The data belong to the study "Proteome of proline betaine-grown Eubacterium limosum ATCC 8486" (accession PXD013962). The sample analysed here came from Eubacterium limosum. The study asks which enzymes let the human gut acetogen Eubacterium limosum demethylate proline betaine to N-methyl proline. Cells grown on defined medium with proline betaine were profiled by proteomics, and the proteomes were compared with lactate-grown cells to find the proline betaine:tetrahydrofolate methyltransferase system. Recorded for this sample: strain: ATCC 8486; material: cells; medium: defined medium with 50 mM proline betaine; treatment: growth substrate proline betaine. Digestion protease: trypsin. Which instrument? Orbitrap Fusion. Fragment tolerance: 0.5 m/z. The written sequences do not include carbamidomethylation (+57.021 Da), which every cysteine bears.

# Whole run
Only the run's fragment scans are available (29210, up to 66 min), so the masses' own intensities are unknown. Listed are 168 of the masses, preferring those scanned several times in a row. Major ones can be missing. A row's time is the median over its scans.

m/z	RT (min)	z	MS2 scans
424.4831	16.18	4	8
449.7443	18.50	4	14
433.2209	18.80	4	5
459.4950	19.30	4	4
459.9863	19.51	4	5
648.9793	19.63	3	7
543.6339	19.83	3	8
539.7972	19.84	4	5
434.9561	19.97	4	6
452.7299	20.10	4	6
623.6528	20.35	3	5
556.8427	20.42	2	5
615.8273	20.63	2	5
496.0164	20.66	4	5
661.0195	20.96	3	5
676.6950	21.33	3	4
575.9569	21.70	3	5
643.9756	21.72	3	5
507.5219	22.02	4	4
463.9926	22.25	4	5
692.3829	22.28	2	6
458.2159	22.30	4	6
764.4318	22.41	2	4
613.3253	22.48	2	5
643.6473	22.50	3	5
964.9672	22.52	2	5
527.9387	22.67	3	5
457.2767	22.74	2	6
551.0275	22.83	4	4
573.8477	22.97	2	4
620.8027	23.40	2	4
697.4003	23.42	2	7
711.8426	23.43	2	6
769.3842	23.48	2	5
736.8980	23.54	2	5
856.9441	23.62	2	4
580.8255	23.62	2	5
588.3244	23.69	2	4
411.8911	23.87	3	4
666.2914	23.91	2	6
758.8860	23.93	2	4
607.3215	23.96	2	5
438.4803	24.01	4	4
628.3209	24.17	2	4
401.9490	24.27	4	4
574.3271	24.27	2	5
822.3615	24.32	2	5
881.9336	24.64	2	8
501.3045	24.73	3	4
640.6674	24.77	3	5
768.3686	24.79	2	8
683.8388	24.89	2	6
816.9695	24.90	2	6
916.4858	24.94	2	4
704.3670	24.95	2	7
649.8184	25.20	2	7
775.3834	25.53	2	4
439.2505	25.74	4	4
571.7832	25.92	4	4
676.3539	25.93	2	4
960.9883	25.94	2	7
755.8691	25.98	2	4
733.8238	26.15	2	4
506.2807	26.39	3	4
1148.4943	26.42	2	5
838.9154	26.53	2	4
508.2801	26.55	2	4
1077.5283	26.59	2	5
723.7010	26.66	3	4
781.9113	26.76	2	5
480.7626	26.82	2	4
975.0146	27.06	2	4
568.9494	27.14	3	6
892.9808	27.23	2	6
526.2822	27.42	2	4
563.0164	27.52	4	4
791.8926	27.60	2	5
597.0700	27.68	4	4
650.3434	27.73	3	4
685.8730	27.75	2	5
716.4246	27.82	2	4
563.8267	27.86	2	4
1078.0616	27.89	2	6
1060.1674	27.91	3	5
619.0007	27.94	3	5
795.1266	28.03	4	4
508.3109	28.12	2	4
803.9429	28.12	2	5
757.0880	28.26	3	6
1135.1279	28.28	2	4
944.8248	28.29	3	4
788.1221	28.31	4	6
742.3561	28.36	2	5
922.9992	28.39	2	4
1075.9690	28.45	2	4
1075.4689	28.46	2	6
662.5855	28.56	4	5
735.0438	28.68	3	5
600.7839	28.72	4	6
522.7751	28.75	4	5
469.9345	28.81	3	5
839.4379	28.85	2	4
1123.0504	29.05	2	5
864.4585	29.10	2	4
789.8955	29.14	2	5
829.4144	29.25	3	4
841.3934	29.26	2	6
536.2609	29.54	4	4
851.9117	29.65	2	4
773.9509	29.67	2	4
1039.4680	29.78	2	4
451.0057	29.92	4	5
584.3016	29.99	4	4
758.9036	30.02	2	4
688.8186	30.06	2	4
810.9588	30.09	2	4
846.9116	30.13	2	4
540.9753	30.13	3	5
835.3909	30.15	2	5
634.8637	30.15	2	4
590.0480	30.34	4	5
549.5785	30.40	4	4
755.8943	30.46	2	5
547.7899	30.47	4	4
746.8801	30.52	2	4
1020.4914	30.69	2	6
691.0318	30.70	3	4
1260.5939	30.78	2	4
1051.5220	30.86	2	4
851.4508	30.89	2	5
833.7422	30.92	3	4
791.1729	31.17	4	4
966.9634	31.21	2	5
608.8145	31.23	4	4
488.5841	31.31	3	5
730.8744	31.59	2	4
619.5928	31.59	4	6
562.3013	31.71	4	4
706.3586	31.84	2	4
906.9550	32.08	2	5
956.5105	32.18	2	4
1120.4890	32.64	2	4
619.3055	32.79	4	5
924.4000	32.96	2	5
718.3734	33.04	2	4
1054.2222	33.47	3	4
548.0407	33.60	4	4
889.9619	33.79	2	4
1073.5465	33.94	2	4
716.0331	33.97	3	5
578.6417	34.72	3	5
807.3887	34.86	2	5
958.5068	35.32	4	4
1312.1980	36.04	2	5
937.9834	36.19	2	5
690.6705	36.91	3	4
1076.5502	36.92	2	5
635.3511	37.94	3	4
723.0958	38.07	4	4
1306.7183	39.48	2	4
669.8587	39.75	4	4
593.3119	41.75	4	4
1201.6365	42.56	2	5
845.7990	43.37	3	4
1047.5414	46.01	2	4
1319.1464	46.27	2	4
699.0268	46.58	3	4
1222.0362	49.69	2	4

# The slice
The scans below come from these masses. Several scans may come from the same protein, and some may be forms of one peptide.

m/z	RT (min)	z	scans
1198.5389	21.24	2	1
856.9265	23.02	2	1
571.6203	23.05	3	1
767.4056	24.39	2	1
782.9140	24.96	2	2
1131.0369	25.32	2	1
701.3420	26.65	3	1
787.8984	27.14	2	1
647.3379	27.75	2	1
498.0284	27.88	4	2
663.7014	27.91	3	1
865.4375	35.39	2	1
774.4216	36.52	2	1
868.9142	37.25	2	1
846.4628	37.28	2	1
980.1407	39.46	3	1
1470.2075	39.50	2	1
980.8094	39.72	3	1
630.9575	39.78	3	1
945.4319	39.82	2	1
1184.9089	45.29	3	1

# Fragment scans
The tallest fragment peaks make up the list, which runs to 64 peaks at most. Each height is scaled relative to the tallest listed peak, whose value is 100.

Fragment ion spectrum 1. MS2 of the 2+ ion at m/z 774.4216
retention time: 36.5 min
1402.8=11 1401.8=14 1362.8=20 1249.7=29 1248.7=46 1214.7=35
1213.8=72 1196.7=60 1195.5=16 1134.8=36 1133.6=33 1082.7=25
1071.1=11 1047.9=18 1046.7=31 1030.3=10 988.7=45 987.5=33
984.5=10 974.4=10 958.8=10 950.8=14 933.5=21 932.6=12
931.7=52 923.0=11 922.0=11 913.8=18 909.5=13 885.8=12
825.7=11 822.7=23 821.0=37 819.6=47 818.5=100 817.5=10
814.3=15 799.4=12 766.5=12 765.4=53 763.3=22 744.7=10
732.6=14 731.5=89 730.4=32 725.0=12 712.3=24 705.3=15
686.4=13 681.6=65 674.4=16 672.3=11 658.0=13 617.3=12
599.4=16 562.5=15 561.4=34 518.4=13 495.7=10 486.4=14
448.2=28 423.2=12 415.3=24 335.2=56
Proposed peptide: VSIDSDISGLLIGMK, secure
Protein: YknX-like beta-barrel domain-containing protein (B2M23_15260, A0AAC9QW81)
Peak labels:
335.2  y_3
448.2  y_4
561.4  y_5
674.4  y_6
731.5  y_7
818.5  y_8
931.7  y_9
1046.7  y_10
1133.6  y_11
1248.7  y_12
681.6  y_13^2+
725.0  y_14^2+
415.3  b_4
617.3  b_6
730.4  b_7
817.5  b_8
987.5  b_10
1213.8  b_12
1401.8  b_14
799.4  b_8-18
1082.7  b_11-18
765.4  prec-18^2+
562.5  y_5 iso1
732.6  y_7 iso1
819.6  y_8 iso1
932.6  y_9 iso1
1214.7  b_12 iso1
1249.7  y_12 iso1
1402.8  b_14 iso1

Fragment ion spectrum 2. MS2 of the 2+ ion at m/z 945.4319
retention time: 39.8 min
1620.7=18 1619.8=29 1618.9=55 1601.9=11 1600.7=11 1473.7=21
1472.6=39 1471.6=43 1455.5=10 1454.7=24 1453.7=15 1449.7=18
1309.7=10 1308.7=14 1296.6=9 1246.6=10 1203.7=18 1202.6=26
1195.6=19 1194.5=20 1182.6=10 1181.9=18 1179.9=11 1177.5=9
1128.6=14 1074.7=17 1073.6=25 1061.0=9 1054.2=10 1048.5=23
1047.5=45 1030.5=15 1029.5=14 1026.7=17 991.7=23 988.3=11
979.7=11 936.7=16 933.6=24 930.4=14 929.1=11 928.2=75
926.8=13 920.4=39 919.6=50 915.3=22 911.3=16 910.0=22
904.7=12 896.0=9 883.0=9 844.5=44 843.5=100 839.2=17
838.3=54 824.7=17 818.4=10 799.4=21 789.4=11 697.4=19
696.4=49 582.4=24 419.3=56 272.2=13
Proposed peptide: EIAQDMEMVFNYFPR, secure
Protein: ABC transporter ATP-binding protein (B2M23_08760, A0A0U3FYU8)
Peak labels:
272.2  y_2
419.3  y_3
582.4  y_4
696.4  y_5
843.5  y_6
1073.6  y_8
1202.6  y_9
824.7  y_13^2+
1047.5  b_9
1194.5  b_10
1308.7  b_11
1471.6  b_12
1618.9  b_13
799.4  b_7-18
930.4  b_8-18
1029.5  b_9-18
1030.5  b_9-17
1177.5  b_10-17
1453.7  b_12-18
1454.7  b_12-17
1600.7  b_13-18
936.7  prec-18^2+
697.4  y_5 iso1
844.5  y_6 iso1
1048.5  b_9 iso1
1074.7  y_8 iso1
1195.6  b_10 iso1
1203.7  y_9 iso1
1309.7  b_11 iso1
1472.6  b_12 iso1
1619.8  b_13 iso1

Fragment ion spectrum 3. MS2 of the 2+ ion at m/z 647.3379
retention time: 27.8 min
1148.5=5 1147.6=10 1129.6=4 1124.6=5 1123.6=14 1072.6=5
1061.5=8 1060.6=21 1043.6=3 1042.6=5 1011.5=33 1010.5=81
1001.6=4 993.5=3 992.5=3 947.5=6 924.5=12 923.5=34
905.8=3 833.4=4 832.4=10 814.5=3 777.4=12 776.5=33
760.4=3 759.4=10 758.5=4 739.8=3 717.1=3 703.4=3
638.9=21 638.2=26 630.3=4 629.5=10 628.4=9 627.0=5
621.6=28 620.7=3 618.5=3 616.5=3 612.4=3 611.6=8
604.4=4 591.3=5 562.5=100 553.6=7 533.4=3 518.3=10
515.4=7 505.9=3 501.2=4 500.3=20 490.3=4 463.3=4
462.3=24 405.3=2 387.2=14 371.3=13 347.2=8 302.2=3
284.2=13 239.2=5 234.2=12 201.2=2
Proposed peptide: GIISFQGEDISK, secure
Protein: ABC transporter ATP-binding protein (B2M23_08760, A0A0U3FYU8)
Peak labels:
234.2  y_2
347.2  y_3
462.3  y_4
591.3  y_5
776.5  y_7
923.5  y_8
1010.5  y_9
505.9  y_9^2+
1123.6  y_10
562.5  y_10^2+
284.2  b_3
371.3  b_4
518.3  b_5
703.4  b_7
832.4  b_8
947.5  b_9
1060.6  b_10
1147.6  b_11
758.5  y_7-18
759.4  y_7-17
992.5  y_9-18
500.3  b_5-18
628.4  b_6-18
814.5  b_8-18
1042.6  b_10-18
1129.6  b_11-18
490.3  a_5
638.2  prec-18^2+
463.3  y_4 iso1
501.2  b_5-18 iso1
760.4  y_7-17 iso1
777.4  y_7 iso1
833.4  b_8 iso1
924.5  y_8 iso1
1011.5  y_9 iso1
1061.5  b_10 iso1
1124.6  y_10 iso1
1148.5  b_11 iso1

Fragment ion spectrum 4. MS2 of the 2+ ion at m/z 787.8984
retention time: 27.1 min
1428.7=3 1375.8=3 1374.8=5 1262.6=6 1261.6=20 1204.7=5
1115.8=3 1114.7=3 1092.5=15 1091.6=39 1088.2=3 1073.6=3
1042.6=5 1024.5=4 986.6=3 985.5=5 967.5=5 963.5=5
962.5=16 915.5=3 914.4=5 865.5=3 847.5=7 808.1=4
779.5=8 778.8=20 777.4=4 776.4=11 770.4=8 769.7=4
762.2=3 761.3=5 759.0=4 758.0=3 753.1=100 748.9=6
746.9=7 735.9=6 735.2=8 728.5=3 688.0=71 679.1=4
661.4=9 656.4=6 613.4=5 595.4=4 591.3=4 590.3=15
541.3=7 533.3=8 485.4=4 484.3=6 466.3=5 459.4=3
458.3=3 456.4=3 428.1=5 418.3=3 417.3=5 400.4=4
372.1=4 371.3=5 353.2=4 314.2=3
Proposed peptide: no peptide assigned

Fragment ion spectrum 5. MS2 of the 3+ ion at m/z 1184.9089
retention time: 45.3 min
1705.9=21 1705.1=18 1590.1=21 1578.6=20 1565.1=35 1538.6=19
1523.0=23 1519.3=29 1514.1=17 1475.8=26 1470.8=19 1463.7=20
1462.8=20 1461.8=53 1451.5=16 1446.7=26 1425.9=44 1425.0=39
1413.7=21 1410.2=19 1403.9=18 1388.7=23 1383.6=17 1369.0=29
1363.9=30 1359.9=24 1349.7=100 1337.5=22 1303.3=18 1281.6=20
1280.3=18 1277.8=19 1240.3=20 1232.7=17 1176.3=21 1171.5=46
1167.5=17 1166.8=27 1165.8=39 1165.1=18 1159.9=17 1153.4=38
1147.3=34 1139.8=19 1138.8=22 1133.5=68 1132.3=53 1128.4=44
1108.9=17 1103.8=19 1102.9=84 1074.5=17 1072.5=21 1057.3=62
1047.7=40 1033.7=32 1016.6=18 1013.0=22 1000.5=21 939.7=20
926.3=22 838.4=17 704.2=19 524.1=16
Proposed peptide: EVPVTTGTETDFAIEISGDQLTDGMQIITDIDK, probable
Protein: YknX-like beta-barrel domain-containing protein (B2M23_15260, A0AAC9QW81)
Peak labels:
704.2  y_6
1133.5  y_10
1349.7  y_12
1705.9  y_15
1138.8  y_21^2+
1463.7  y_27^2+
1514.1  y_28^2+
1565.1  y_29^2+
1277.8  b_12
1461.8  b_14
1153.4  b_22^2+
1369.0  b_26^2+
1425.0  b_27^2+
1590.1  b_30^2+
1359.9  b_26-18^2+
1102.9  y_20^2+ or b_21^2+

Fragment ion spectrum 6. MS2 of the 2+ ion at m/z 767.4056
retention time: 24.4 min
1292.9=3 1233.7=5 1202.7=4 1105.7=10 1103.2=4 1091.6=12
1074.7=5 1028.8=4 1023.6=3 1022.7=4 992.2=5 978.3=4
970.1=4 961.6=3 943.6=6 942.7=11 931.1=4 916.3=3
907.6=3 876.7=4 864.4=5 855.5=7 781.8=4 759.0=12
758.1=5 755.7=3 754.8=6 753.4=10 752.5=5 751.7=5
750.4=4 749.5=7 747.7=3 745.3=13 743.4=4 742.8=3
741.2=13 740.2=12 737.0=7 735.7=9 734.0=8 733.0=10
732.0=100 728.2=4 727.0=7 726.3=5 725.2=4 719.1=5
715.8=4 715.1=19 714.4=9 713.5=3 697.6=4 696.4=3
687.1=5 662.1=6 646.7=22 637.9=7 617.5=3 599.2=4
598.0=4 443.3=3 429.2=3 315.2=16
Proposed peptide: LEWYSGQNIKPAK, secure
Protein: Glycosyltransferase 2-like domain-containing protein (B2M23_18675, A0AAC9QXB5)
Peak labels:
315.2  y_3
443.3  y_4
855.5  y_8
942.7  y_9
1105.7  y_10
646.7  y_11^2+
429.2  b_3
864.4  b_7
1091.6  b_9
943.6  y_9 iso1

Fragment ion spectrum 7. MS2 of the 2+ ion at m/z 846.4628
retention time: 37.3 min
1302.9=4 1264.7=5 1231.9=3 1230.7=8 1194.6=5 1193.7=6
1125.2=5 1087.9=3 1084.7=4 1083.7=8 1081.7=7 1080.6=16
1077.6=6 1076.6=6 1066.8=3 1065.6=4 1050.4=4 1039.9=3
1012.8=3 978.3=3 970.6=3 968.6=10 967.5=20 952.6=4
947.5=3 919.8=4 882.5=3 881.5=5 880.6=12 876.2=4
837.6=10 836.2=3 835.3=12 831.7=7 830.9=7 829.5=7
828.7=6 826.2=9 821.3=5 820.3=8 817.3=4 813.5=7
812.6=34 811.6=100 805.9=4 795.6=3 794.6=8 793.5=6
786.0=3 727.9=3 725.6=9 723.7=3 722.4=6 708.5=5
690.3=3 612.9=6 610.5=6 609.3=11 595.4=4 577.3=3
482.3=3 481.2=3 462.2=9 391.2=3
Proposed peptide: LSNLALLSSAIFAEDK, secure
Protein: Phage tail protein (PTZ04_21435, A0ABT5UV25)
Peak labels:
391.2  y_3
462.2  y_4
609.3  y_5
722.4  y_6
793.5  y_7
880.6  y_8
967.5  y_9
1080.6  y_10
1193.7  y_11
1264.7  y_12
725.6  b_7
970.6  b_10
1083.7  b_11
1230.7  b_12
481.2  b_5-18
595.4  b_6-17
708.5  b_7-17
794.6  b_8-18
952.6  b_10-18
1065.6  b_11-18
837.6  prec-18^2+
968.6  y_9 iso1
1081.7  y_10 iso1
1084.7  b_11 iso1
1194.6  y_11 iso1
1231.9  b_12 iso1

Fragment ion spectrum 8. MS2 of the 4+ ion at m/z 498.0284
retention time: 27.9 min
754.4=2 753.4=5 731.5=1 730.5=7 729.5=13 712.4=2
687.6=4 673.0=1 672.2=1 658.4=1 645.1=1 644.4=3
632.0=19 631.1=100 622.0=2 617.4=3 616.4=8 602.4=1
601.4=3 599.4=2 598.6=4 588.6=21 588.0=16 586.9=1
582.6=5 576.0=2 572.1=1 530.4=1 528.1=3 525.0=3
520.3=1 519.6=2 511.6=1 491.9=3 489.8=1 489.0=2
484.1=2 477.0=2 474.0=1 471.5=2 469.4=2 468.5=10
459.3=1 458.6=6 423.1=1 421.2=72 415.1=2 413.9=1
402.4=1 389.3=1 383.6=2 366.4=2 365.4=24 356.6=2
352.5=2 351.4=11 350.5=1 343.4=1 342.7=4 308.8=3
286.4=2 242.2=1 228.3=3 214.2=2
Proposed peptide: VKPYQIPDLGIAHVPEGR, secure
Protein: ABC transporter ATP-binding protein (B2M23_08760, A0A0U3FYU8)
Peak labels:
468.5  y_9^2+
525.0  y_10^2+
631.1  y_12^2+
421.2  y_12^3+
687.6  y_13^2+
588.0  y_16^3+
228.3  b_2
616.4  b_5
308.8  b_5^2+
729.5  b_6
365.4  b_6^2+
528.1  b_9^2+
712.4  b_6-17
617.4  b_5 iso1
730.5  b_6 iso1

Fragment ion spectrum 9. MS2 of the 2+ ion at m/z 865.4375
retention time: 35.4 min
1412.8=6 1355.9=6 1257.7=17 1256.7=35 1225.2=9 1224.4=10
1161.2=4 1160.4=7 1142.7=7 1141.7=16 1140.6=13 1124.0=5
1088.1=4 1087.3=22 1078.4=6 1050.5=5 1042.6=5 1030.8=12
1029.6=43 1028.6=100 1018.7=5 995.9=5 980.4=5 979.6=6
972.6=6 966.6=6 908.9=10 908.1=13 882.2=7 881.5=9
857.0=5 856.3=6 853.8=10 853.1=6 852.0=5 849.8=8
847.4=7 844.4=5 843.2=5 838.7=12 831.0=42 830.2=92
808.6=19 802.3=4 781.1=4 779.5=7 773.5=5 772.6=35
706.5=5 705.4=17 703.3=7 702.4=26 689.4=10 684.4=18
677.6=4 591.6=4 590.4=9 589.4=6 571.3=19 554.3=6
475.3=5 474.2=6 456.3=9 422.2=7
Proposed peptide: SVMGVDIPEIVDNVDK, secure
Protein: V-type ATP synthase subunit D (atpD, A0AAC9QX97)
Peak labels:
590.4  y_5
689.4  y_6
1028.6  y_9
1141.7  y_10
1256.7  y_11
1355.9  y_12
1412.8  y_13
772.6  y_14^2+
474.2  b_5
589.4  b_6
702.4  b_7
1140.6  b_11
456.3  b_5-18
571.3  b_6-18
684.4  b_7-18
591.6  y_5 iso1
703.3  b_7 iso1
1029.6  y_9 iso1
1142.7  y_10 iso1
1257.7  y_11 iso1

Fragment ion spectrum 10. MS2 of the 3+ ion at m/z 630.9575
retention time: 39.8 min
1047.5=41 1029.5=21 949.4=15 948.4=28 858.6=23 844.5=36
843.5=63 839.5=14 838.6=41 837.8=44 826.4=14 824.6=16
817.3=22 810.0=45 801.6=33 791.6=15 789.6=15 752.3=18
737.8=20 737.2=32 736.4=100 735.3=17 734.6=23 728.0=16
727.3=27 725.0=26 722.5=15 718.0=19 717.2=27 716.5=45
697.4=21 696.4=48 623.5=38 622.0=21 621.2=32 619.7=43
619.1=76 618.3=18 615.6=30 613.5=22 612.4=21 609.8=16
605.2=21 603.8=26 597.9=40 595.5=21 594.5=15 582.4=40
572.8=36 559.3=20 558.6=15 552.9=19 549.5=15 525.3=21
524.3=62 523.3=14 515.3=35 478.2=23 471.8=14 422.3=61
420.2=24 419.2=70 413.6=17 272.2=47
Proposed peptide: EIAQDMEMVFNYFPR isolated at M+1, secure
Protein: ABC transporter ATP-binding protein (B2M23_08760, A0A0U3FYU8)
Peak labels:
272.2  y_2
419.2  y_3
582.4  y_4
696.4  y_5
843.5  y_6
422.3  y_6^2+
471.8  y_7^2+
725.0  y_11^2+
824.6  y_13^2+
948.4  b_8
1047.5  b_9
524.3  b_9^2+
597.9  b_10^2+
736.4  b_12^2+
810.0  b_13^2+
858.6  b_14^2+
826.4  y_6-17
1029.5  b_9-18
515.3  b_9-18^2+
727.3  b_12-18^2+
420.2  y_3 iso1
697.4  y_5 iso1
844.5  y_6 iso1
949.4  b_8 iso1

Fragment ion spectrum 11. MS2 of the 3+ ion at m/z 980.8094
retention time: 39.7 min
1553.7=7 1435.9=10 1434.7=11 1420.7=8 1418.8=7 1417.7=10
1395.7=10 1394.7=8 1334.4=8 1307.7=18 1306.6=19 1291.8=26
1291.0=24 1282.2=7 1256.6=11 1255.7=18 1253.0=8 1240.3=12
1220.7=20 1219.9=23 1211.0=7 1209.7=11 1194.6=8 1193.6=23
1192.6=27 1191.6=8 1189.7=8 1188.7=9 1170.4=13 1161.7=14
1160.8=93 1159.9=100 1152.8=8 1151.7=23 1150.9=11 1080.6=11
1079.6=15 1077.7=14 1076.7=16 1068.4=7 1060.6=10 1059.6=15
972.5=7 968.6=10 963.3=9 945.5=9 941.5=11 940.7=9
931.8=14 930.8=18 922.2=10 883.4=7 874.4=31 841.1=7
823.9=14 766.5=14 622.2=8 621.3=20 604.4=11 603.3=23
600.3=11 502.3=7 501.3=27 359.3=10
Proposed peptide: N[Deamidated]GVYSVPFDVLTTGANNESCVLVAADPK isolated at M+2, favoured; alternatively NGVYSVPFDVLTTGAN[Deamidated]NESCVLVAADPK isolated at M+2, outside chance; alternatively NGVYSVPFDVLTTGANN[Deamidated]ESCVLVAADPK isolated at M+2, outside chance
Protein: YknX-like beta-barrel domain-containing protein (B2M23_15260, A0AAC9QW81)
Peak labels, taking the likeliest candidate:
359.3  y_3
501.3  y_5
600.3  y_6
972.5  y_9
1059.6  y_10
1188.7  y_11
823.9  y_16^2+
874.4  y_17^2+
930.8  y_18^2+
1159.9  y_22^2+
1253.0  y_24^2+
1334.4  y_25^2+
621.3  b_6
1079.6  b_10
1192.6  b_11
1394.7  b_13
940.7  b_18^2+
1170.4  b_22^2+
1219.9  b_23^2+
1291.0  b_25^2+
603.3  b_6-18
1434.7  b_14-17
502.3  y_5 iso1
604.4  b_6-18 iso1
622.2  b_6 iso1
1060.6  y_10 iso1
1080.6  b_10 iso1
1189.7  y_11 iso1
1193.6  b_11 iso1
1435.9  b_14-17 iso1

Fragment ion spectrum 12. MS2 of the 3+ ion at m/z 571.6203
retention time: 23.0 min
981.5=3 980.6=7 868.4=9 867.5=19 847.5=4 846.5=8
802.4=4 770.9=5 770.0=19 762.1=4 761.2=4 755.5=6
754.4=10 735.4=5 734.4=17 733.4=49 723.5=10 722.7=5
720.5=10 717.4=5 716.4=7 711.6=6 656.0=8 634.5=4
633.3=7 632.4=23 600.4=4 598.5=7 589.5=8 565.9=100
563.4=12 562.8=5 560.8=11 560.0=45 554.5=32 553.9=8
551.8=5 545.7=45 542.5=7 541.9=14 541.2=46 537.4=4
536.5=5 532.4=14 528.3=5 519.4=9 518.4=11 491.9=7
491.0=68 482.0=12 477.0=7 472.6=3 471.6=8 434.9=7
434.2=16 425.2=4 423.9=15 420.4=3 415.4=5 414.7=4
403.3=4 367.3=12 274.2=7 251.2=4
Proposed peptide: LHGTSEELLTNDEVR, secure
Protein: ABC transporter ATP-binding protein (B2M23_08760, A0A0U3FYU8)
Peak labels:
274.2  y_2
403.3  y_3
518.4  y_4
632.4  y_5
733.4  y_6
367.3  y_6^2+
846.5  y_7
423.9  y_7^2+
251.2  b_2
754.4  b_7
867.5  b_8
434.2  b_8^2+
980.6  b_9
491.0  b_9^2+
541.2  b_10^2+
598.5  b_11^2+
656.0  b_12^2+
720.5  b_13^2+
770.0  b_14^2+
716.4  y_6-17
482.0  b_9-18^2+
532.4  b_10-18^2+
589.5  b_11-18^2+
565.9  prec-18^3+
633.3  y_5 iso1
734.4  y_6 iso1
847.5  y_7 iso1
868.4  b_8 iso1
981.5  b_9 iso1

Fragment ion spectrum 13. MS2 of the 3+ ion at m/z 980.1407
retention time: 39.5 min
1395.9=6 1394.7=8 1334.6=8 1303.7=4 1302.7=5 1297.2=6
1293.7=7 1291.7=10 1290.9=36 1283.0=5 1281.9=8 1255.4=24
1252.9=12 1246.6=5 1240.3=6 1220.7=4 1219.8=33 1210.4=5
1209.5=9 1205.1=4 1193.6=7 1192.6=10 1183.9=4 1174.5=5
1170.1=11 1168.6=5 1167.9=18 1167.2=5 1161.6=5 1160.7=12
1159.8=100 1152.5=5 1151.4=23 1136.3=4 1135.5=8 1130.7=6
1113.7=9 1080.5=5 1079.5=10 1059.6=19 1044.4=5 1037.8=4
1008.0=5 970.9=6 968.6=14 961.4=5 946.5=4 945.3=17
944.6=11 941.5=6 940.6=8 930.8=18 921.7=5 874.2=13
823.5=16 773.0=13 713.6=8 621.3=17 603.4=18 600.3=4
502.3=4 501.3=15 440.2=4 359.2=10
Proposed peptide: N[Deamidated]GVYSVPFDVLTTGANNESCVLVAADPK, probable
Protein: YknX-like beta-barrel domain-containing protein (B2M23_15260, A0AAC9QW81)
Peak labels:
359.2  y_3
501.3  y_5
600.3  y_6
713.6  y_7
1059.6  y_10
1302.7  y_12
773.0  y_15^2+
823.5  y_16^2+
874.2  y_17^2+
930.8  y_18^2+
1159.8  y_22^2+
1209.5  y_23^2+
1252.9  y_24^2+
621.3  b_6
1079.5  b_10
1192.6  b_11
1293.7  b_12
1394.7  b_13
940.6  b_18^2+
1113.7  b_21^2+
1170.1  b_22^2+
1219.8  b_23^2+
1255.4  b_24^2+
1290.9  b_25^2+
603.4  b_6-18
502.3  y_5 iso1
1080.5  b_10 iso1
1193.6  b_11 iso1
1303.7  y_12 iso1

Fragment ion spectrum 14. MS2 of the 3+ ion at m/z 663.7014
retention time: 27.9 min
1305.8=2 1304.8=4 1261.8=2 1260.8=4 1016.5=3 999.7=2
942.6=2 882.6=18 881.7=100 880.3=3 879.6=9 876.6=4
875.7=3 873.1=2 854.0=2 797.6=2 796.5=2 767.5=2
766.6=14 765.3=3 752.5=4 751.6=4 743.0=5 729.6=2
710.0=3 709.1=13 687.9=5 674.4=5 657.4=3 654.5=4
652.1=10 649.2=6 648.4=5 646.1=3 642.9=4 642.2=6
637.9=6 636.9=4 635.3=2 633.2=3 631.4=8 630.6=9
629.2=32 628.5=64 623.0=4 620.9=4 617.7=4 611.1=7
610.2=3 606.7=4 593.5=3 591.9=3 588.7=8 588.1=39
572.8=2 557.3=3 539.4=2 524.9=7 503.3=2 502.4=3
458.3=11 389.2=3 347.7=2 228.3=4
Same neutral mass as scan 8, at another charge and at about the same time. The peaks in common include scan 8's b_2, b_6, y_10^2+ and y_16^3+.
Proposed peptide: VKPYQIPDLGIAHVPEGR, secure
Protein: ABC transporter ATP-binding protein (B2M23_08760, A0A0U3FYU8)
Peak labels:
458.3  y_4
557.3  y_5
765.3  y_7
524.9  y_10^2+
1260.8  y_12
751.6  y_14^2+
881.7  y_16^2+
588.1  y_16^3+
228.3  b_2
729.6  b_6
648.4  b_12^2+
766.6  b_14^2+
879.6  b_16^2+
630.6  y_12^2+ or y_17^3+
1261.8  y_12 iso1

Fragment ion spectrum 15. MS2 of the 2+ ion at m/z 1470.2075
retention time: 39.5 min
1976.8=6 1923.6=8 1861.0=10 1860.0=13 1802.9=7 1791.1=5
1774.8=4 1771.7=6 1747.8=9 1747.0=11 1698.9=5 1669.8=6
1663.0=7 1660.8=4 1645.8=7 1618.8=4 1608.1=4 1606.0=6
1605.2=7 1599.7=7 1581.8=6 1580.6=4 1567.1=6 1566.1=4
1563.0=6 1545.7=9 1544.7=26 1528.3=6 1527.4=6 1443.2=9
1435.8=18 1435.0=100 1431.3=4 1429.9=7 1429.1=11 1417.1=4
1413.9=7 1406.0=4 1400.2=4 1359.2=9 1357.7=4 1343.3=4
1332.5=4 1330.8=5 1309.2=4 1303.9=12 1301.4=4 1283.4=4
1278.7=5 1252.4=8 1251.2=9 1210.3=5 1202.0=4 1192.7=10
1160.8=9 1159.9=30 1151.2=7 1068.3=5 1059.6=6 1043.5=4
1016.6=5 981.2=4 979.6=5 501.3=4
Proposed peptide: N[Deamidated]GVYSVPFDVLTTGANNESCVLVAADPK isolated at M+1, probable
Protein: YknX-like beta-barrel domain-containing protein (B2M23_15260, A0AAC9QW81)
Peak labels:
501.3  y_5
1059.6  y_10
1544.7  y_15
1645.8  y_16
1747.0  y_17
1860.0  y_18
1159.9  y_22^2+
1192.7  b_11
1618.8  b_16-18
1545.7  y_15 iso1
1861.0  y_18 iso1

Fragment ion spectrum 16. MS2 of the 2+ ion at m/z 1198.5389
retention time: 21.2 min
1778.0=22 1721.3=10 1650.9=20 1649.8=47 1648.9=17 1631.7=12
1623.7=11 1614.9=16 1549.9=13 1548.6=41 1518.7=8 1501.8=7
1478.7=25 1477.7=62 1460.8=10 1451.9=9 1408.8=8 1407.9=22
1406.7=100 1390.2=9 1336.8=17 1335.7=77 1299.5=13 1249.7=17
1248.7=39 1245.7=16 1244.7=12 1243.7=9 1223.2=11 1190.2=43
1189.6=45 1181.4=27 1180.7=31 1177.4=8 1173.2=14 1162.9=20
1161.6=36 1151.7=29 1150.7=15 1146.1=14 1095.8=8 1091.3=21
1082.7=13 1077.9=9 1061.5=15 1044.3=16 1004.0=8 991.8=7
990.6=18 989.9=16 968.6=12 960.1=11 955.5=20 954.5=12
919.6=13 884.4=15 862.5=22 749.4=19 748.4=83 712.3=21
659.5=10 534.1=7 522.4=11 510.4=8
Proposed peptide: QSSASGTGATAAASSGNQNPEFEAR, secure
Protein: YknX-like beta-barrel domain-containing protein (B2M23_15260, A0AAC9QW81)
Peak labels:
522.4  y_4
748.4  y_6
862.5  y_7
1161.6  y_10
1248.7  y_11
1335.7  y_12
1406.7  y_13
1477.7  y_14
1649.8  y_16
1778.0  y_18
968.6  y_20^2+
1091.3  y_23^2+
919.6  b_11
1061.5  b_13
1648.9  b_19
1460.8  y_14-17
990.6  y_8 or b_12
1189.6  prec-18^2+
749.4  y_6 iso1
1249.7  y_11 iso1
1336.8  y_12 iso1
1407.9  y_13 iso1
1478.7  y_14 iso1
1650.9  y_16 iso1

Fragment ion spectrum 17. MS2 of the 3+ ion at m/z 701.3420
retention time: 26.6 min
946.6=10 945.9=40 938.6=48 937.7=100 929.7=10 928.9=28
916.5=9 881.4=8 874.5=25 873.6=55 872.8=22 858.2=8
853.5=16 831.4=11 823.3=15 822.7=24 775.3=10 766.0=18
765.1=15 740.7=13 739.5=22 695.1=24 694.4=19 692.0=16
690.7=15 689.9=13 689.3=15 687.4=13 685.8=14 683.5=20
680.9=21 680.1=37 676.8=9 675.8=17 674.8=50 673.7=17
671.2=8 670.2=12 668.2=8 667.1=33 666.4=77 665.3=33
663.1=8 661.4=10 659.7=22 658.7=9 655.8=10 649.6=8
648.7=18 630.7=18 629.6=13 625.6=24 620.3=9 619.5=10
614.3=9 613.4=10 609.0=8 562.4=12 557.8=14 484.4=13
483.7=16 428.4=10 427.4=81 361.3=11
Proposed peptide: LLETNCQQFLPGHGMAAGR isolated at M+2, probable
Protein: MBL fold metallo-hydrolase (PTZ04_16255, A0ABT5US67)
Peak labels:
562.4  y_6
853.5  y_9
427.4  y_9^2+
483.7  y_10^2+
822.7  y_15^2+
872.8  y_16^2+
937.7  y_17^2+

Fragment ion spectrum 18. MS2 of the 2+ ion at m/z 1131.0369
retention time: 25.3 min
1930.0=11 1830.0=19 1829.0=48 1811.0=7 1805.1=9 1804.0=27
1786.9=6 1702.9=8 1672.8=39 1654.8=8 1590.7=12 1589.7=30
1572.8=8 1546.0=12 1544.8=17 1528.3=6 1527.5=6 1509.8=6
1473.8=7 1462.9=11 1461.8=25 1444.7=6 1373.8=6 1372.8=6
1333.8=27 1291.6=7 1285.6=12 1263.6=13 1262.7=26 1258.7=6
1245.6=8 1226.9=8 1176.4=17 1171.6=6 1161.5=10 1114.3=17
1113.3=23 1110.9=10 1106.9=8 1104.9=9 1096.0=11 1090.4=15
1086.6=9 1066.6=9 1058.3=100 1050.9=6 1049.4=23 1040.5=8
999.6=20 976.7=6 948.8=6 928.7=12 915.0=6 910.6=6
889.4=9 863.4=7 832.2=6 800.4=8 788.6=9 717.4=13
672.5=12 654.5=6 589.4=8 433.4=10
Proposed peptide: VGDSVTLQQAGDNSTAQGVTNAQ, secure
Protein: YknX-like beta-barrel domain-containing protein (B2M23_15260, A0AAC9QW81)
Peak labels:
433.4  y_4
589.4  y_6
717.4  y_7
788.6  y_8
889.4  y_9
976.7  y_10
1090.4  y_11
1262.7  y_13
1333.8  y_14
1461.8  y_15
1589.7  y_16
1702.9  y_17
1804.0  y_18
672.5  b_7
800.4  b_8
928.7  b_9
999.6  b_10
1171.6  b_12
1285.6  b_13
1372.8  b_14
1473.8  b_15
1544.8  b_16
1672.8  b_17
1829.0  b_19
1930.0  b_20
1245.6  y_13-17
1444.7  y_15-17
1572.8  y_16-17
1786.9  y_18-17
654.5  b_7-18
910.6  b_9-18
1654.8  b_17-18
1811.0  b_19-18
1263.6  y_13 iso1
1373.8  b_14 iso1
1462.9  y_15 iso1
1590.7  y_16 iso1
1805.1  y_18 iso1
1830.0  b_19 iso1

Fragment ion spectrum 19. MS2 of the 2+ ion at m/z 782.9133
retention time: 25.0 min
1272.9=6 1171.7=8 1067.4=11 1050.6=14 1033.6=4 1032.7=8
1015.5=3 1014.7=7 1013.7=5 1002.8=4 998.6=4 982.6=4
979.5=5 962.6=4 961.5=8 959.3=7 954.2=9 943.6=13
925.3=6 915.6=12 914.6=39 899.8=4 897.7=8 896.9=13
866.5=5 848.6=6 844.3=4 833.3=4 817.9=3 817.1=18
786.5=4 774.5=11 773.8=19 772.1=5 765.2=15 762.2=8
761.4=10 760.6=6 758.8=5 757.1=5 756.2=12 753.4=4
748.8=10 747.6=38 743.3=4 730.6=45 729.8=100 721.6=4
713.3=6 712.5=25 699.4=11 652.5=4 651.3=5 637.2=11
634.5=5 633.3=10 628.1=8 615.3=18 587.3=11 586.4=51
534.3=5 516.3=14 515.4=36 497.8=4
Proposed peptide: EYTGTVQSIAPTAVK, secure
Protein: YknX-like beta-barrel domain-containing protein (B2M23_15260, A0AAC9QW81)
Peak labels:
515.4  y_5
586.4  y_6
699.4  y_7
786.5  y_8
914.6  y_9
1013.7  y_10
1171.7  y_12
1272.9  y_13
637.2  y_13^2+
651.3  b_6
866.5  b_8
979.5  b_9
1050.6  b_10
628.1  y_13-18^2+
534.3  b_5-18
633.3  b_6-18
761.4  b_7-18
848.6  b_8-18
961.5  b_9-18
1032.7  b_10-18
773.8  prec-18^2+
516.3  y_5 iso1
587.3  y_6 iso1
915.6  y_9 iso1

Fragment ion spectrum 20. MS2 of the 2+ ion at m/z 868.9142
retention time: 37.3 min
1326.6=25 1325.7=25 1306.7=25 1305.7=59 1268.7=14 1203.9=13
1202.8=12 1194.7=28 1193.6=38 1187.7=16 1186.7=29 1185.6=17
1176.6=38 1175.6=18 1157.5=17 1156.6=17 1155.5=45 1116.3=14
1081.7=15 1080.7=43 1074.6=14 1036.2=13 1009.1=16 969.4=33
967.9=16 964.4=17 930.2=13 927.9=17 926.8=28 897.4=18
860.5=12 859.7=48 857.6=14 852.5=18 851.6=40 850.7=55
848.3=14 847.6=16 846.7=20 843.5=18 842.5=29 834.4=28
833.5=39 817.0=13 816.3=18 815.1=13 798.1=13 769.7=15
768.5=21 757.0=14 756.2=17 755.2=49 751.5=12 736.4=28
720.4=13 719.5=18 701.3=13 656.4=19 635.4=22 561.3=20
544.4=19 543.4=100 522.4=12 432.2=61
Proposed peptide: AAGVLGLWTCFEPCR, secure
Protein: MBL fold metallo-hydrolase (PTZ04_16255, A0ABT5US67)
Peak labels:
432.2  y_3
561.3  y_4
969.4  y_7
1155.5  y_8
1268.7  y_9
1325.7  y_10
798.1  y_13^2+
833.5  y_14^2+
768.5  b_8
1176.6  b_11
1305.7  b_12
859.7  prec-18^2+
1156.6  y_8 iso1
1306.7  b_12 iso1
1326.6  y_10 iso1

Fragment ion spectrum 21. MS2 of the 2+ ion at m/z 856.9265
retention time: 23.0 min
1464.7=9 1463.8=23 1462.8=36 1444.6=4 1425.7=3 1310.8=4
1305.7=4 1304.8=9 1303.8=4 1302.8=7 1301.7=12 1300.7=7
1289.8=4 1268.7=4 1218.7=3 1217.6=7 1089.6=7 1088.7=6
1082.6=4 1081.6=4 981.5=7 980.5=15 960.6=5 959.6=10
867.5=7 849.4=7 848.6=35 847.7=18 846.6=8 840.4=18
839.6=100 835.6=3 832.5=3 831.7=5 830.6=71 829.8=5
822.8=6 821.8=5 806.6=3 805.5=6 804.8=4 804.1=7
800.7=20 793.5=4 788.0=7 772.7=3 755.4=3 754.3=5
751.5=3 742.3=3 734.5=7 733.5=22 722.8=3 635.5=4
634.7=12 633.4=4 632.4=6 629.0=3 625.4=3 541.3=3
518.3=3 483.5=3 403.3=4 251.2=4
Same neutral mass as scan 12, in a different charge state and at about the same time. The peaks in common include scan 12's b_7, b_8, b_9, y_3, y_4, y_5, y_6 and y_7.
Proposed peptide: LHGTSEELLTNDEVR, secure
Protein: ABC transporter ATP-binding protein (B2M23_08760, A0A0U3FYU8)
Peak labels:
403.3  y_3
518.3  y_4
632.4  y_5
733.5  y_6
846.6  y_7
959.6  y_8
1088.7  y_9
1217.6  y_10
1304.8  y_11
1462.8  y_13
800.7  y_14^2+
251.2  b_2
625.4  b_6
754.3  b_7
867.5  b_8
980.5  b_9
1081.6  b_10
1310.8  b_12
847.7  prec-18^2+
734.5  y_6 iso1
960.6  y_8 iso1
981.5  b_9 iso1
1218.7  y_10 iso1
1305.7  y_11 iso1
1463.8  y_13 iso1

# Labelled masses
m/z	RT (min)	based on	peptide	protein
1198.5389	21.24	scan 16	QSSASGTGATAAASSGNQNPEFEAR	YknX-like beta-barrel domain-containing protein (A0AAC9QW81)
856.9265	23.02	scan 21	LHGTSEELLTNDEVR	ABC transporter ATP-binding protein (A0A0U3FYU8)
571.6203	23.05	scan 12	LHGTSEELLTNDEVR	ABC transporter ATP-binding protein (A0A0U3FYU8)
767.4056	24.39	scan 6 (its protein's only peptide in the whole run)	LEWYSGQNIKPAK	Glycosyltransferase 2-like domain-containing protein (A0AAC9QXB5) (rests on one peptide)
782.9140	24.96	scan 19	EYTGTVQSIAPTAVK	YknX-like beta-barrel domain-containing protein (A0AAC9QW81)
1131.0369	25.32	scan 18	VGDSVTLQQAGDNSTAQGVTNAQ	YknX-like beta-barrel domain-containing protein (A0AAC9QW81)
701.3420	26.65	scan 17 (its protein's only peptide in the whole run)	LLETNCQQFLPGHGMAAGR isolated at M+2	MBL fold metallo-hydrolase (A0ABT5US67) (rests on one peptide)
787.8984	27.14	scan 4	unassigned	-
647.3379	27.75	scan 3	GIISFQGEDISK	ABC transporter ATP-binding protein (A0A0U3FYU8)
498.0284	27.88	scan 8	VKPYQIPDLGIAHVPEGR	ABC transporter ATP-binding protein (A0A0U3FYU8)
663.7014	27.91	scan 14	VKPYQIPDLGIAHVPEGR	ABC transporter ATP-binding protein (A0A0U3FYU8)
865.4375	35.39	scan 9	SVMGVDIPEIVDNVDK	atpD
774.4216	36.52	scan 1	VSIDSDISGLLIGMK	YknX-like beta-barrel domain-containing protein (A0AAC9QW81)
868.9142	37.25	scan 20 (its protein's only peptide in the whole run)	AAGVLGLWTCFEPCR	MBL fold metallo-hydrolase (A0ABT5US67) (rests on one peptide)
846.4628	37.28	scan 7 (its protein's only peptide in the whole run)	LSNLALLSSAIFAEDK	Phage tail protein (A0ABT5UV25) (rests on one peptide)
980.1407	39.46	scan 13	N[Deamidated]GVYSVPFDVLTTGANNESCVLVAADPK	YknX-like beta-barrel domain-containing protein (A0AAC9QW81)
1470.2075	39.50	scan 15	N[Deamidated]GVYSVPFDVLTTGANNESCVLVAADPK isolated at M+1	YknX-like beta-barrel domain-containing protein (A0AAC9QW81)
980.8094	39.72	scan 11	N[Deamidated]GVYSVPFDVLTTGANNESCVLVAADPK isolated at M+2 (uncertain)	YknX-like beta-barrel domain-containing protein (A0AAC9QW81)
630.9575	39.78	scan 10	EIAQDMEMVFNYFPR isolated at M+1	ABC transporter ATP-binding protein (A0A0U3FYU8)
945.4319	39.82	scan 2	EIAQDMEMVFNYFPR	ABC transporter ATP-binding protein (A0A0U3FYU8)
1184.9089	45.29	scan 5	EVPVTTGTETDFAIEISGDQLTDGMQIITDIDK	YknX-like beta-barrel domain-containing protein (A0AAC9QW81)

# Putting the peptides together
- Scans 1, 5, 11, 13, 15, 16, 18 and 19: 6 peptides of YknX-like beta-barrel domain-containing protein (B2M23_15260, A0AAC9QW81). These scans cover residues 167-221, 232-259, 267-299 and 302-324 of its 324 residues.
- Scans 2, 3, 8, 10, 12, 14 and 21: 4 peptides of ABC transporter ATP-binding protein (B2M23_08760, A0A0U3FYU8). These scans cover residues 56-85, 109-123 and 214-228 of its 234 residues.
- Scans 17 and 20: 2 peptides of MBL fold metallo-hydrolase (PTZ04_16255, A0ABT5US67). These scans cover residues 115-129 and 197-215 of its 223 residues.